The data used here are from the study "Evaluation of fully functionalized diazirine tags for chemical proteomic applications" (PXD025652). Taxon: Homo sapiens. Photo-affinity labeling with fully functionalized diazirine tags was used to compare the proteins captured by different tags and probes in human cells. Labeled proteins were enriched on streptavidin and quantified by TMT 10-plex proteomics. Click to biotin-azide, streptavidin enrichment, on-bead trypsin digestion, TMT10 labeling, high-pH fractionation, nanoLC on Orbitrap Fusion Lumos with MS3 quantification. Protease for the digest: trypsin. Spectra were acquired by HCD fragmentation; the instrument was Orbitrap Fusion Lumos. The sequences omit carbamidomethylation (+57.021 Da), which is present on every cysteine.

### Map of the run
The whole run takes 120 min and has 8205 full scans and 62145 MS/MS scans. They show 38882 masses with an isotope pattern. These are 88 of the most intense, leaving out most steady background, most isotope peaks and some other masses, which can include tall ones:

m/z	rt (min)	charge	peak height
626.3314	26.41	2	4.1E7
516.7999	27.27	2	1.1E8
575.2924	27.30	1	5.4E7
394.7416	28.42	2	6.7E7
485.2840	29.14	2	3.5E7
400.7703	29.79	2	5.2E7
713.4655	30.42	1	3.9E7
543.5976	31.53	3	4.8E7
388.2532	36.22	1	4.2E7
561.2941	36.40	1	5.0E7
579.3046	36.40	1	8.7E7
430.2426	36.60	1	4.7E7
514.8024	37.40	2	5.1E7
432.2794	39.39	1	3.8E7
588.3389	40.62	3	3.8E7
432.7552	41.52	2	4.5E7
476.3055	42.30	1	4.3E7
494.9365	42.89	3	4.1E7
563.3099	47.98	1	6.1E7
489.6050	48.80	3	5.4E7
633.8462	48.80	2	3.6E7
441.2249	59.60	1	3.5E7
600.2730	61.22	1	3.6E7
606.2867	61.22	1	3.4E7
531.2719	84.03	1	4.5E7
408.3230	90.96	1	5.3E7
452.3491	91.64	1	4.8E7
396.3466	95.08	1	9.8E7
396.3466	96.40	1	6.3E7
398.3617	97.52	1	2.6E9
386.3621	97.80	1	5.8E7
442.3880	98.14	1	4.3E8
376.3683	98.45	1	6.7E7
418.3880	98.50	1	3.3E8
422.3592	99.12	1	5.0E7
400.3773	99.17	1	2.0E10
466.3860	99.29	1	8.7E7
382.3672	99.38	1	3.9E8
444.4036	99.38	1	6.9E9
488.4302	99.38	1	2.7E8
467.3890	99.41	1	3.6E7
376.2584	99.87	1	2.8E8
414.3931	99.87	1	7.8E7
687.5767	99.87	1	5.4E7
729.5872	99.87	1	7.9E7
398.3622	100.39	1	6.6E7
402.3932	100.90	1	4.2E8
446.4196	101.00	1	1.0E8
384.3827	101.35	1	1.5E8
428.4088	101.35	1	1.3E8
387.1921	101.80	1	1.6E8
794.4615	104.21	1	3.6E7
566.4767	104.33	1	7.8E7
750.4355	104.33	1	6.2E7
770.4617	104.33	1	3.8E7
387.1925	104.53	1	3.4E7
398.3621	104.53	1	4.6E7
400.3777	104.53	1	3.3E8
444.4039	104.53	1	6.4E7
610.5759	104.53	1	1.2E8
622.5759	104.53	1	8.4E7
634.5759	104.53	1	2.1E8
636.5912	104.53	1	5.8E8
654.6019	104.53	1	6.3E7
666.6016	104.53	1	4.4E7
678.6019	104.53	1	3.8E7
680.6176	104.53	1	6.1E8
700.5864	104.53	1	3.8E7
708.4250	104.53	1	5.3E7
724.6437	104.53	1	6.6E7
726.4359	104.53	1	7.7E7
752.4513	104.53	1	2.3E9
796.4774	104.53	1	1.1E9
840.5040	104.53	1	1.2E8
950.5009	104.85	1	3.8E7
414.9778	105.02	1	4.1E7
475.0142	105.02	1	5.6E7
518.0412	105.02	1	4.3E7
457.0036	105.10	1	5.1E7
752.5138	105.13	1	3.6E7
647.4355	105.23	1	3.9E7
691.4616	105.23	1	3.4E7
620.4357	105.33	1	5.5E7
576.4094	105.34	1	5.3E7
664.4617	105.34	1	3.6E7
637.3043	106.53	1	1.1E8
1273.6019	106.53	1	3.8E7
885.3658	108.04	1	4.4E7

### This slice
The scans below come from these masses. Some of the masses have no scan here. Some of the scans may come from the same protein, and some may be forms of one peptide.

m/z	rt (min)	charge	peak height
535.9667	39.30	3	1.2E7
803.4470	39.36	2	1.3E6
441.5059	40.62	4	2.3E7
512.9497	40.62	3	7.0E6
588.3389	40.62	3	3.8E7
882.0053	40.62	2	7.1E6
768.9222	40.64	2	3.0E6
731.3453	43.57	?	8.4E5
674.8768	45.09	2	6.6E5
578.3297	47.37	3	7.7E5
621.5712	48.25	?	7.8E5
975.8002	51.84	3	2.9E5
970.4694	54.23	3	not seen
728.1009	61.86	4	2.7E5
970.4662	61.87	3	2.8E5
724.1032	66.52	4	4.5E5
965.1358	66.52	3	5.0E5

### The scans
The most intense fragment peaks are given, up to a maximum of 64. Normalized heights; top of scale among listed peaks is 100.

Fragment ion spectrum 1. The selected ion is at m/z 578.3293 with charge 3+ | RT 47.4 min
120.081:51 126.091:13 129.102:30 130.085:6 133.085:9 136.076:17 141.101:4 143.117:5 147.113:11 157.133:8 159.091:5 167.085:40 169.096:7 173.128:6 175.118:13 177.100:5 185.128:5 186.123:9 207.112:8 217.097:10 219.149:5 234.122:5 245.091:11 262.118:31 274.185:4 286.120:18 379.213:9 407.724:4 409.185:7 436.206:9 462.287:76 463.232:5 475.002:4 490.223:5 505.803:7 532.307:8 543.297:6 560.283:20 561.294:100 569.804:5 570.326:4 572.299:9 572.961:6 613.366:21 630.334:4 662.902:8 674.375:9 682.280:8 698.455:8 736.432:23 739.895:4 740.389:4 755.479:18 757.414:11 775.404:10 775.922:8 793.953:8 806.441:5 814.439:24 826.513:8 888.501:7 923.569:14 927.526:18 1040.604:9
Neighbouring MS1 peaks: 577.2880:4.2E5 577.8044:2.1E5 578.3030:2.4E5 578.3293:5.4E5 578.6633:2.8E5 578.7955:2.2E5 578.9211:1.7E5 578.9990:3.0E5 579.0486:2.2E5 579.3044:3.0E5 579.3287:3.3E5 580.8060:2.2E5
Likeliest peptide: FNFVGKILGPQGNTIK
Probability correct: 99%
Fragment assignments:
* 120.081 = F immonium
* 129.102 = y1-H2O
* 130.085 = y1-NH3
* 147.113 = y1
* 234.122 = a2
* 245.091 = b2-NH3
* 262.118 = b2
* 379.213 = y7++
* 407.724 = y8++
* 409.185 = b3
* 532.307 = y5
* 613.366 = y12++
* 662.902 = y13++
* 736.432 = y14++
* 740.389 = y7-NH3
* 757.414 = y7
* 814.439 = y8
* 927.526 = y9
* 1040.604 = y10

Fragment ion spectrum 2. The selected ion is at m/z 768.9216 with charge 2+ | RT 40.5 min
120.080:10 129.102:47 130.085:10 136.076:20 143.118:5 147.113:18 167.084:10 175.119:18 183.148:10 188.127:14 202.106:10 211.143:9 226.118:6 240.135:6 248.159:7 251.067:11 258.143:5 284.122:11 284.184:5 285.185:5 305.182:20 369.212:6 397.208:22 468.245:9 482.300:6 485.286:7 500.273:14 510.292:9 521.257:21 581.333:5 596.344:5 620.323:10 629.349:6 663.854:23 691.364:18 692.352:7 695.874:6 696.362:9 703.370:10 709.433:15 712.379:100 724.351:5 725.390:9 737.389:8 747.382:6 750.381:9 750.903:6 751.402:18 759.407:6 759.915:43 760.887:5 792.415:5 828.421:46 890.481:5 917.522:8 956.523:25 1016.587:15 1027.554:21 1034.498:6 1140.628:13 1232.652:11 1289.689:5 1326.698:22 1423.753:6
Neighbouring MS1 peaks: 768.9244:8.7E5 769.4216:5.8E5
Likeliest peptide: LPGELAKHAVSEGTK
Probability correct: 99%
Fragment assignments:
* 129.102 = y1-H2O
* 130.085 = y1-NH3
* 147.113 = y1
* 183.148 = a2
* 211.143 = b2
* 240.135 = int(AVS-H2O)
* 248.159 = y2
* 258.143 = int(AVS)
* 284.122 = int(PGE)
* 305.182 = y3
* 369.212 = a4
* 397.208 = b4
* 468.245 = int(PGELA)
* 482.300 = a5
* 510.292 = b5
* 521.257 = y5
* 581.333 = b6
* 596.344 = int(PGELAK)
* 620.323 = y6
* 663.854 = y13++
* 691.364 = y7
* 695.874 = b14++
* 703.370 = y14-H2O++
* 709.433 = b7
* 712.379 = y14++
* 759.915 = prec-H2O++
* 828.421 = y8
* 917.522 = b9
* 956.523 = y9
* 1016.587 = b10
* 1027.554 = y10
* 1140.628 = y11
* 1232.652 = b12
* 1289.689 = b13
* 1326.698 = y13
* 1423.753 = y14

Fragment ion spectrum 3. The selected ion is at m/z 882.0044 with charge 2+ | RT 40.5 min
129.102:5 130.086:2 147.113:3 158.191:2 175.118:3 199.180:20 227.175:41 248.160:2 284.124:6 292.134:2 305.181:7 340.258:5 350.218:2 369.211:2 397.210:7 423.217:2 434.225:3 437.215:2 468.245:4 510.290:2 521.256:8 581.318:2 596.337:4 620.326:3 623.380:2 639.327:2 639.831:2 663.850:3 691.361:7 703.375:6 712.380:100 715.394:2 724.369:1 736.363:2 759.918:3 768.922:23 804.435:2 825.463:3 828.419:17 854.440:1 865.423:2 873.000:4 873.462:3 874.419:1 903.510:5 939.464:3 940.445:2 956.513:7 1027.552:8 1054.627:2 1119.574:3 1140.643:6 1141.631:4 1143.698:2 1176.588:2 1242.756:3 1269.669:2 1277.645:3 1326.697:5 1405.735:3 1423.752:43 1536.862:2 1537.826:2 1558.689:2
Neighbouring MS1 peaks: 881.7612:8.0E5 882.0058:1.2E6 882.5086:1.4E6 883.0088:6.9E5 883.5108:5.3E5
Compared with scan 2, this peptide measures about 226.17 Da heavier. The two peak together, so the shorter may have broken off the longer in the ion source. The peaks in common include scan 2's y8, y9, y10, y11, y13, y13++, y14 and y14++. Shifted by that mass: scan 2's b4 to 623.380 (b6 here), b9 to 1143.698 (b11 here), b10 to 1242.756 (b12 here).
Likeliest peptide: LLLPGELAKHAVSEGTK
Probability correct: 99%
Fragment assignments:
* 129.102 = y1-H2O
* 130.086 = y1-NH3
* 147.113 = y1
* 199.180 = a2
* 227.175 = b2
* 248.160 = y2
* 284.124 = int(PGE)
* 305.181 = y3
* 340.258 = b3
* 397.210 = int(LPGE)
* 434.225 = y4
* 468.245 = int(PGELA)
* 521.256 = y5
* 596.337 = int(PGELAK)
* 620.326 = y6
* 623.380 = b6
* 663.850 = y13++
* 691.361 = y7
* 703.375 = y14-H2O++
* 712.380 = y14++
* 759.918 = y15-H2O++
* 768.922 = y15++
* 825.463 = y16++
* 828.419 = y8
* 873.000 = prec-H2O++
* 956.513 = y9
* 1027.552 = y10
* 1140.643 = y11
* 1143.698 = b11
* 1242.756 = b12
* 1269.669 = y12
* 1326.697 = y13
* 1405.735 = y14-H2O
* 1423.752 = y14

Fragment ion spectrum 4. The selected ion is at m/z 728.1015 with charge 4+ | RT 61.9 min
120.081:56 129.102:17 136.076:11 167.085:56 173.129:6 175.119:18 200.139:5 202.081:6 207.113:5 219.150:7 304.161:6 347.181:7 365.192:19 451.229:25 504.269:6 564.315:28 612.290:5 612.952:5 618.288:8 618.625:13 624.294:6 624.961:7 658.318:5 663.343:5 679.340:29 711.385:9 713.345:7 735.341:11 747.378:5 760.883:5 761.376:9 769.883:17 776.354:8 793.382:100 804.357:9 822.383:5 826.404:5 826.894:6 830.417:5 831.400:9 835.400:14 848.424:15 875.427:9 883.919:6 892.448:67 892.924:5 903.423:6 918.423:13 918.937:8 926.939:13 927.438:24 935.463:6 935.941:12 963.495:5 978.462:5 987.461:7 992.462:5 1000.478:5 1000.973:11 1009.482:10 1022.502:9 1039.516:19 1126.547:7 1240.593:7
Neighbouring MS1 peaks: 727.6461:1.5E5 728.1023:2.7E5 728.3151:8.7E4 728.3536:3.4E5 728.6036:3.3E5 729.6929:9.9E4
Likeliest peptide: QVHPDTGISSKAM[Oxidation]GIMNSFVNDIFER
Probability correct: 98%
Fragment assignments:
* 120.081 = F immonium
* 175.119 = y1
* 200.139 = a2
* 202.081 = int(NS)
* 304.161 = y2
* 347.181 = b3-H2O
* 365.192 = b3
* 451.229 = y3
* 564.315 = y4
* 612.290 = y10-NH3++
* 624.294 = b18+++
* 679.340 = y5
* 713.345 = b14++
* 735.341 = b7
* 760.883 = b15-H2O++
* 761.376 = b15-NH3++
* 769.883 = b15++
* 776.354 = y6-NH3
* 793.382 = y6
* 826.404 = b16-H2O++
* 826.894 = b16-NH3++
* 830.417 = b8-H2O
* 831.400 = b8-NH3
* 835.400 = b16++
* 848.424 = b8
* 875.427 = y7-NH3
* 883.919 = b17-NH3++
* 892.448 = y7
* 918.423 = b9-NH3
* 926.939 = b18-H2O++
* 927.438 = b18-NH3++
* 935.463 = b9
* 935.941 = b18++
* 1000.478 = b19-H2O++
* 1000.973 = b19-NH3++
* 1009.482 = b19++
* 1039.516 = y8
* 1126.547 = y9
* 1240.593 = y10

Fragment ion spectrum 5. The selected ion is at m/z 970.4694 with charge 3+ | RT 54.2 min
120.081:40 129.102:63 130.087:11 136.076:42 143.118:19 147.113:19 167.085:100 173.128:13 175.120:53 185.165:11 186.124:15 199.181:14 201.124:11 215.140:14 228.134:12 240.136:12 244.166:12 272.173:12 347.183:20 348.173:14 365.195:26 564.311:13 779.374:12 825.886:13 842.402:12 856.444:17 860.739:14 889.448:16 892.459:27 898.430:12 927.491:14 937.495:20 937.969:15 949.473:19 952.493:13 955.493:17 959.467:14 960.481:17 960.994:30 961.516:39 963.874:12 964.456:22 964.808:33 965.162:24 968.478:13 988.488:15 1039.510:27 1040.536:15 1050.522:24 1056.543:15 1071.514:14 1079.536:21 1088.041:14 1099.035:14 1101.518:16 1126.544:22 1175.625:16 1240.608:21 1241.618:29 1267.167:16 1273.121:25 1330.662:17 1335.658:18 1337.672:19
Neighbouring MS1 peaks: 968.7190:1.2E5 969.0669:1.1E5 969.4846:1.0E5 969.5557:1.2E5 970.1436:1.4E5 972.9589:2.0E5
Same neutral mass as scan 4, in a different charge state, but 8 min earlier. A modification may sit on another residue here, which would move the fragments between the two sites. Shared peaks include that scan's b3, y1, y4, y7, y8, y9 and y10.
Likeliest peptide: QVHPDTGISSKAMGIM[Oxidation]NSFVNDIFER
Probability correct: 70%
Alternative assignments: QVHPDTGISSKAM[Oxidation]GIMNSFVNDIFER (prob. 20%)
The site of the modification is ambiguous.
Fragment assignments, taking the likeliest candidate:
* 120.081 = F immonium
* 175.120 = y1
* 228.134 = b2
* 347.183 = b3-H2O
* 348.173 = b3-NH3
* 365.195 = b3
* 564.311 = y4
* 779.374 = y13++
* 892.459 = y7
* 964.456 = prec-H2O+++
* 964.808 = prec-NH3+++
* 1039.510 = y8
* 1079.536 = y19-NH3++
* 1088.041 = y19++
* 1126.544 = y9
* 1240.608 = y10
* 1241.618 = y10 isotope
* 1273.121 = y23++
* 1335.658 = b13-NH3

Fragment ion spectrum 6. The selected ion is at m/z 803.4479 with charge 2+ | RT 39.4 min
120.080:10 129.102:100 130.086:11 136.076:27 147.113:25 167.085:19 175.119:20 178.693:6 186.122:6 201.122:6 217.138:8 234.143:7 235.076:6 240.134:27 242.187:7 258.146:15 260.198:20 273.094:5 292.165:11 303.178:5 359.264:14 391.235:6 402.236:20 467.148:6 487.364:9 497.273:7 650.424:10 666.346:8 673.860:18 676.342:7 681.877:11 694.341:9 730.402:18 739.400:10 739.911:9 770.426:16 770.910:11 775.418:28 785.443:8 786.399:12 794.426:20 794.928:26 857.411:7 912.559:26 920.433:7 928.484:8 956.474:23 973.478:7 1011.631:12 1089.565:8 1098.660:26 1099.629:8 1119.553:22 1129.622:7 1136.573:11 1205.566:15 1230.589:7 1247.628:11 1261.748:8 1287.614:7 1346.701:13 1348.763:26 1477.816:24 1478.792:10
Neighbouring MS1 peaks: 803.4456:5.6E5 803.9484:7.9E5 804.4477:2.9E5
Likeliest peptide: KESYSVYVYKVLK
Probability correct: 99%
Fragment assignments:
* 129.102 = y1-H2O
* 130.086 = y1-NH3
* 136.076 = Y immonium
* 147.113 = y1
* 240.134 = b2-H2O
* 242.187 = y2-H2O
* 258.146 = b2
* 260.198 = y2
* 292.165 = int(YK)
* 359.264 = y3
* 391.235 = int(VYK)
* 487.364 = y4
* 650.424 = y5
* 666.346 = a6
* 673.860 = b11++
* 676.342 = b6-H2O
* 694.341 = b6
* 730.402 = b12++
* 739.400 = y12++
* 794.928 = prec-NH3++
* 857.411 = b7
* 912.559 = y7
* 928.484 = a8
* 956.474 = b8
* 1011.631 = y8
* 1098.660 = y9
* 1119.553 = b9
* 1230.589 = b10-NH3
* 1247.628 = b10
* 1346.701 = b11
* 1348.763 = y11
* 1477.816 = y12

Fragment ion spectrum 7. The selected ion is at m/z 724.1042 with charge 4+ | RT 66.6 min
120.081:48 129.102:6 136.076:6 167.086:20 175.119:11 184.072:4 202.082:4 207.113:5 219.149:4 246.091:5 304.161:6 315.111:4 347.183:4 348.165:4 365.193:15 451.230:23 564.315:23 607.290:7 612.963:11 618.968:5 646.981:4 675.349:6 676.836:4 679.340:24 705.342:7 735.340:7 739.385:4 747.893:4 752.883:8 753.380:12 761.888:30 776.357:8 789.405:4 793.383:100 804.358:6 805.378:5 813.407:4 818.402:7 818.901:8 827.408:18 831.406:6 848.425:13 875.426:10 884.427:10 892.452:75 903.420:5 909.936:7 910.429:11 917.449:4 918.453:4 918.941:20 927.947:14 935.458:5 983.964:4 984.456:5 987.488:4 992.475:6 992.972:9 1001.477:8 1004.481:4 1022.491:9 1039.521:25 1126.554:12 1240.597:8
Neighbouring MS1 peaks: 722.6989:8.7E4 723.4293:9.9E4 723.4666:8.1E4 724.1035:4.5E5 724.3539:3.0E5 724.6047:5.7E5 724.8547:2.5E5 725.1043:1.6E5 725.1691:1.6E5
Compared with scan 4, the neutral mass is about 15.99 Da lighter. The peaks in common include scan 4's y3, y4, y5, y6, y7, y8, y9 and y10. Moved by the same mass, divided by the ion's charge: scan 4's b14++ to 705.342, b15++ to 761.888, b16++ to 827.408, b18++ to 927.947, b18+++ to 618.968.
Likeliest peptide: QVHPDTGISSKAMGIMNSFVNDIFER
Probability correct: 99%
Fragment assignments:
* 120.081 = F immonium
* 175.119 = y1
* 184.072 = int(NS-H2O)
* 202.082 = int(NS)
* 246.091 = int(MN)
* 304.161 = y2
* 347.183 = b3-H2O
* 348.165 = b3-NH3
* 365.193 = b3
* 451.230 = y3
* 564.315 = y4
* 618.968 = b18+++
* 676.836 = b13++
* 679.340 = y5
* 705.342 = b14++
* 735.340 = b7
* 752.883 = b15-H2O++
* 753.380 = b15-NH3++
* 761.888 = b15++
* 776.357 = y6-NH3
* 793.383 = y6
* 818.402 = b16-H2O++
* 818.901 = b16-NH3++
* 827.408 = b16++
* 831.406 = b8-NH3
* 848.425 = b8
* 875.426 = y7-NH3
* 884.427 = b17++
* 892.452 = y7
* 917.449 = b9-H2O
* 918.941 = b18-H2O++
* 927.947 = b18++
* 935.458 = b9
* 992.475 = b19-H2O++
* 992.972 = b19-NH3++
* 1001.477 = b19++
* 1004.481 = b10-H2O
* 1022.491 = b10
* 1039.521 = y8
* 1126.554 = y9
* 1240.597 = y10

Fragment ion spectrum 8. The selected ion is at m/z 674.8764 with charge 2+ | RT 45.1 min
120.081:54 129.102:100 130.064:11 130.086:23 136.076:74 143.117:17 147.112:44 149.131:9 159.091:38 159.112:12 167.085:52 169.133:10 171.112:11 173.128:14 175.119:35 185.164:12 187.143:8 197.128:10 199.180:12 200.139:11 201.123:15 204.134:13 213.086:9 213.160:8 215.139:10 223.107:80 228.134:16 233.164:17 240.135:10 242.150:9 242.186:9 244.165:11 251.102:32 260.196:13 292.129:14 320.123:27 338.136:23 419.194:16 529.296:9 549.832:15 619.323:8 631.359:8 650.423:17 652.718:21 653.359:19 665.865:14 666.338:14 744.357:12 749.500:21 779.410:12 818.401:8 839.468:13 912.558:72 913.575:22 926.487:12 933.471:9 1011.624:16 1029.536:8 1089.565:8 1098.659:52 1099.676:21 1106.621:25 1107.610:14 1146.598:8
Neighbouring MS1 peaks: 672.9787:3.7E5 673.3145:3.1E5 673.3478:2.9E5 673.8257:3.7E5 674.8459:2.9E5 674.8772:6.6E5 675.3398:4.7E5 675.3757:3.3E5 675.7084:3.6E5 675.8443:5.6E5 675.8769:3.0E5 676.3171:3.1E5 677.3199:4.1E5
Against scan 6, this peptide measures about 257.14 Da lighter. Recurring here: that scan's y1, y2, y5, y7, y8 and y9. Shifted by that mass: that scan's b11 to 1089.565 (b9 here).
Likeliest peptide: SYSVYVYKVLK
Probability correct: 99%
Fragment assignments:
* 129.102 = y1-H2O
* 130.086 = y1-NH3
* 136.076 = Y immonium
* 147.112 = y1
* 185.164 = int(VL-CO)
* 213.160 = int(VL)
* 223.107 = a2
* 242.186 = y2-H2O
* 251.102 = b2
* 260.196 = y2
* 320.123 = b3-H2O
* 338.136 = b3
* 419.194 = b4-H2O
* 549.832 = y9++
* 631.359 = y10++
* 650.423 = y5
* 665.865 = prec-H2O++
* 749.500 = y6
* 912.558 = y7
* 1011.624 = y8
* 1089.565 = b9
* 1098.659 = y9

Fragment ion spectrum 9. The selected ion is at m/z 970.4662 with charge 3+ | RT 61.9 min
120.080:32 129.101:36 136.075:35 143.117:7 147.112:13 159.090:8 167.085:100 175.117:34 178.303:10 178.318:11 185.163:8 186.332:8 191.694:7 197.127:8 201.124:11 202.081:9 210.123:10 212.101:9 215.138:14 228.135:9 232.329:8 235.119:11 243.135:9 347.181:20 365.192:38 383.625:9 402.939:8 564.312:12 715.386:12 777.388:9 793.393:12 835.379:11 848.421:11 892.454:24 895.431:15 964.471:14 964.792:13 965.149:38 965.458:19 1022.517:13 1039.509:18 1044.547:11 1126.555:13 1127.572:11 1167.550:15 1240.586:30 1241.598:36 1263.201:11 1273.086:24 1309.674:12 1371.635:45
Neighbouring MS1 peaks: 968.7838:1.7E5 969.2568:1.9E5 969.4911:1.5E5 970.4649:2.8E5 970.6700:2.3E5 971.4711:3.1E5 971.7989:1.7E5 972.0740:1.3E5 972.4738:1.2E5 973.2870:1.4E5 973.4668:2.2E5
The same neutral mass as scan 4, at another charge and at about the same time. Recurring here: scan 4's b8, y1, y4, y6, y7, y8, y9 and y10.
Likeliest peptide: QVHPDTGISSKAM[Oxidation]GIMNSFVNDIFER
Probability correct: 85%
Fragment assignments:
* 120.080 = F immonium
* 175.117 = y1
* 210.123 = b2-H2O
* 228.135 = b2
* 347.181 = b3-H2O
* 365.192 = b3
* 564.312 = y4
* 793.393 = y6
* 848.421 = b8
* 892.454 = y7
* 964.471 = prec-H2O+++
* 964.792 = prec-NH3+++
* 1039.509 = y8
* 1126.555 = y9
* 1240.586 = y10
* 1241.598 = y10 isotope
* 1273.086 = y23++
* 1371.635 = y11

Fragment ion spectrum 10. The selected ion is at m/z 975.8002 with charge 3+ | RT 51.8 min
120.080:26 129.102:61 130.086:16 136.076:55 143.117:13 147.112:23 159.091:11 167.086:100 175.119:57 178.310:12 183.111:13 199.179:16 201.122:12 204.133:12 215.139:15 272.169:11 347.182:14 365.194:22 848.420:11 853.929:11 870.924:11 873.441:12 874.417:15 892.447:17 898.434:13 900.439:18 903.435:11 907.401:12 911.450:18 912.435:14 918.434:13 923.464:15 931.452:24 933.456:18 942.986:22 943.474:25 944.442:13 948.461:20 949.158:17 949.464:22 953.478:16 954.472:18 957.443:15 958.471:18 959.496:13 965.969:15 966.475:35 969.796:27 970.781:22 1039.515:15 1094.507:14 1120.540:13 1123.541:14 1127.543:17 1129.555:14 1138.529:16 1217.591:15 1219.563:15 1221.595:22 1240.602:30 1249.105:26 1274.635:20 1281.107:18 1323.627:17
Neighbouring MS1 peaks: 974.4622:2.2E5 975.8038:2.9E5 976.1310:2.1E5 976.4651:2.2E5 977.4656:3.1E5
Against scan 4, this peptide measures about 16.00 Da heavier. Shared peaks include that scan's b3, b8, y1, y7, y8 and y10.
Likeliest peptide: QVHPDTGISSKAM[Oxidation]GIM[Oxidation]NSFVNDIFER
Probability correct: 90%
Fragment assignments:
* 120.080 = F immonium
* 175.119 = y1
* 347.182 = b3-H2O
* 365.194 = b3
* 848.420 = b8
* 892.447 = y7
* 900.439 = b17++
* 918.434 = b9-NH3
* 954.472 = prec-CH4SO+++
* 969.796 = prec-H2O+++
* 1039.515 = y8
* 1240.602 = y10
* 1249.105 = y23-CH4SO++
* 1281.107 = y23++
* 1323.627 = y11-CH4SO

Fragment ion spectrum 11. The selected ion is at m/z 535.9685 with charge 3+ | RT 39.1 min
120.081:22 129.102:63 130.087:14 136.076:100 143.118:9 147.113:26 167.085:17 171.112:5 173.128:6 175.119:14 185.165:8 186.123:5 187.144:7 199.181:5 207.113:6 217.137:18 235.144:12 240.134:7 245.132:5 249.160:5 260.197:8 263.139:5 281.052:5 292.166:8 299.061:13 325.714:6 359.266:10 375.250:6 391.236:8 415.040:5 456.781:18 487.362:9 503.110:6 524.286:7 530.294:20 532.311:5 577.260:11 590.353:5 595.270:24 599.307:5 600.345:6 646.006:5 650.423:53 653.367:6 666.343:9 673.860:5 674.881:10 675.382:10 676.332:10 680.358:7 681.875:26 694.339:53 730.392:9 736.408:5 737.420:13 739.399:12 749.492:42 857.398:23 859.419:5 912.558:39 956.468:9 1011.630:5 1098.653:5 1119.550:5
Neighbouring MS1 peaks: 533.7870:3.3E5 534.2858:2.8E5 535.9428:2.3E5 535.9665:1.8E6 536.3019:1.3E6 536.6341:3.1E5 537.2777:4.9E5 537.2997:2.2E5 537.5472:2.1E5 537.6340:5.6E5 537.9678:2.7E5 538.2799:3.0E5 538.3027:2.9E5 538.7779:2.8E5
The same neutral mass as scan 6, in a different charge state and at about the same time. Recurring here: scan 6's y2, y3, y4, y5, y7, y8, y9 and y12++.
Likeliest peptide: KESYSVYVYKVLK
Probability correct: 99%
Fragment assignments:
* 129.102 = y1-H2O
* 130.087 = y1-NH3
* 136.076 = Y immonium
* 147.113 = y1
* 235.144 = int(VY-CO)
* 240.134 = b2-H2O
* 260.197 = y2
* 263.139 = int(VY)
* 292.166 = int(YK)
* 325.714 = y5++
* 359.266 = y3
* 375.250 = y6++
* 391.236 = int(VYK)
* 456.781 = y7++
* 487.362 = y4
* 530.294 = prec-NH3+++
* 577.260 = b5-H2O
* 595.270 = b5
* 650.423 = y5
* 666.343 = a6
* 673.860 = b11++
* 674.881 = y11++
* 675.382 = y11++ isotope
* 676.332 = b6-H2O
* 694.339 = b6
* 730.392 = b12++
* 739.399 = y12++
* 749.492 = y6
* 857.398 = b7
* 912.558 = y7
* 956.468 = b8
* 1011.630 = y8
* 1098.653 = y9
* 1119.550 = b9

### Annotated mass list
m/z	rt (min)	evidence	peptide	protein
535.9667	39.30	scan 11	KESYSVYVYKVLK	H2BC12 (or a close relative)
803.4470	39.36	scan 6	KESYSVYVYKVLK	H2BC12 (or a close relative)
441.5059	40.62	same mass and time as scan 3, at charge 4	LLLPGELAKHAVSEGTK	H2BC12 (or a close relative)
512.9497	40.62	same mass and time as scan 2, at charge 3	LPGELAKHAVSEGTK	H2BC12 (or a close relative)
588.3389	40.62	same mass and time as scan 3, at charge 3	LLLPGELAKHAVSEGTK	H2BC12 (or a close relative)
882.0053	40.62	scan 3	LLLPGELAKHAVSEGTK	H2BC12 (or a close relative)
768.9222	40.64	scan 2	LPGELAKHAVSEGTK	H2BC12 (or a close relative)
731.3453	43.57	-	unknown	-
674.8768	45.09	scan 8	SYSVYVYKVLK	H2BC12 (or a close relative)
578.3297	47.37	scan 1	FNFVGKILGPQGNTIK	KHDRBS1
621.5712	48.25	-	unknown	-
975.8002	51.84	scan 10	QVHPDTGISSKAM[Oxidation]GIM[Oxidation]NSFVNDIFER	H2BC12 (or a close relative)
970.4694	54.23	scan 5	QVHPDTGISSKAMGIM[Oxidation]NSFVNDIFER (site uncertain)	H2BC12 (or a close relative)
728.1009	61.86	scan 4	QVHPDTGISSKAM[Oxidation]GIMNSFVNDIFER	H2BC12 (or a close relative)
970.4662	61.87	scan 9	QVHPDTGISSKAM[Oxidation]GIMNSFVNDIFER	H2BC12 (or a close relative)
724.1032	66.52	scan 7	QVHPDTGISSKAMGIMNSFVNDIFER	H2BC12 (or a close relative)
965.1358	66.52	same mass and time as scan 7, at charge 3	QVHPDTGISSKAMGIMNSFVNDIFER	H2BC12 (or a close relative)

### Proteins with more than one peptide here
- Scans 2, 3, 4, 5, 6, 7, 8, 9, 10 and 11: 5 peptides of Histone H2B type 1-K (H2BC12, O60814). These scans cover residues 35-73 and 101-117 of its 126 residues. Each could also come from a close relative.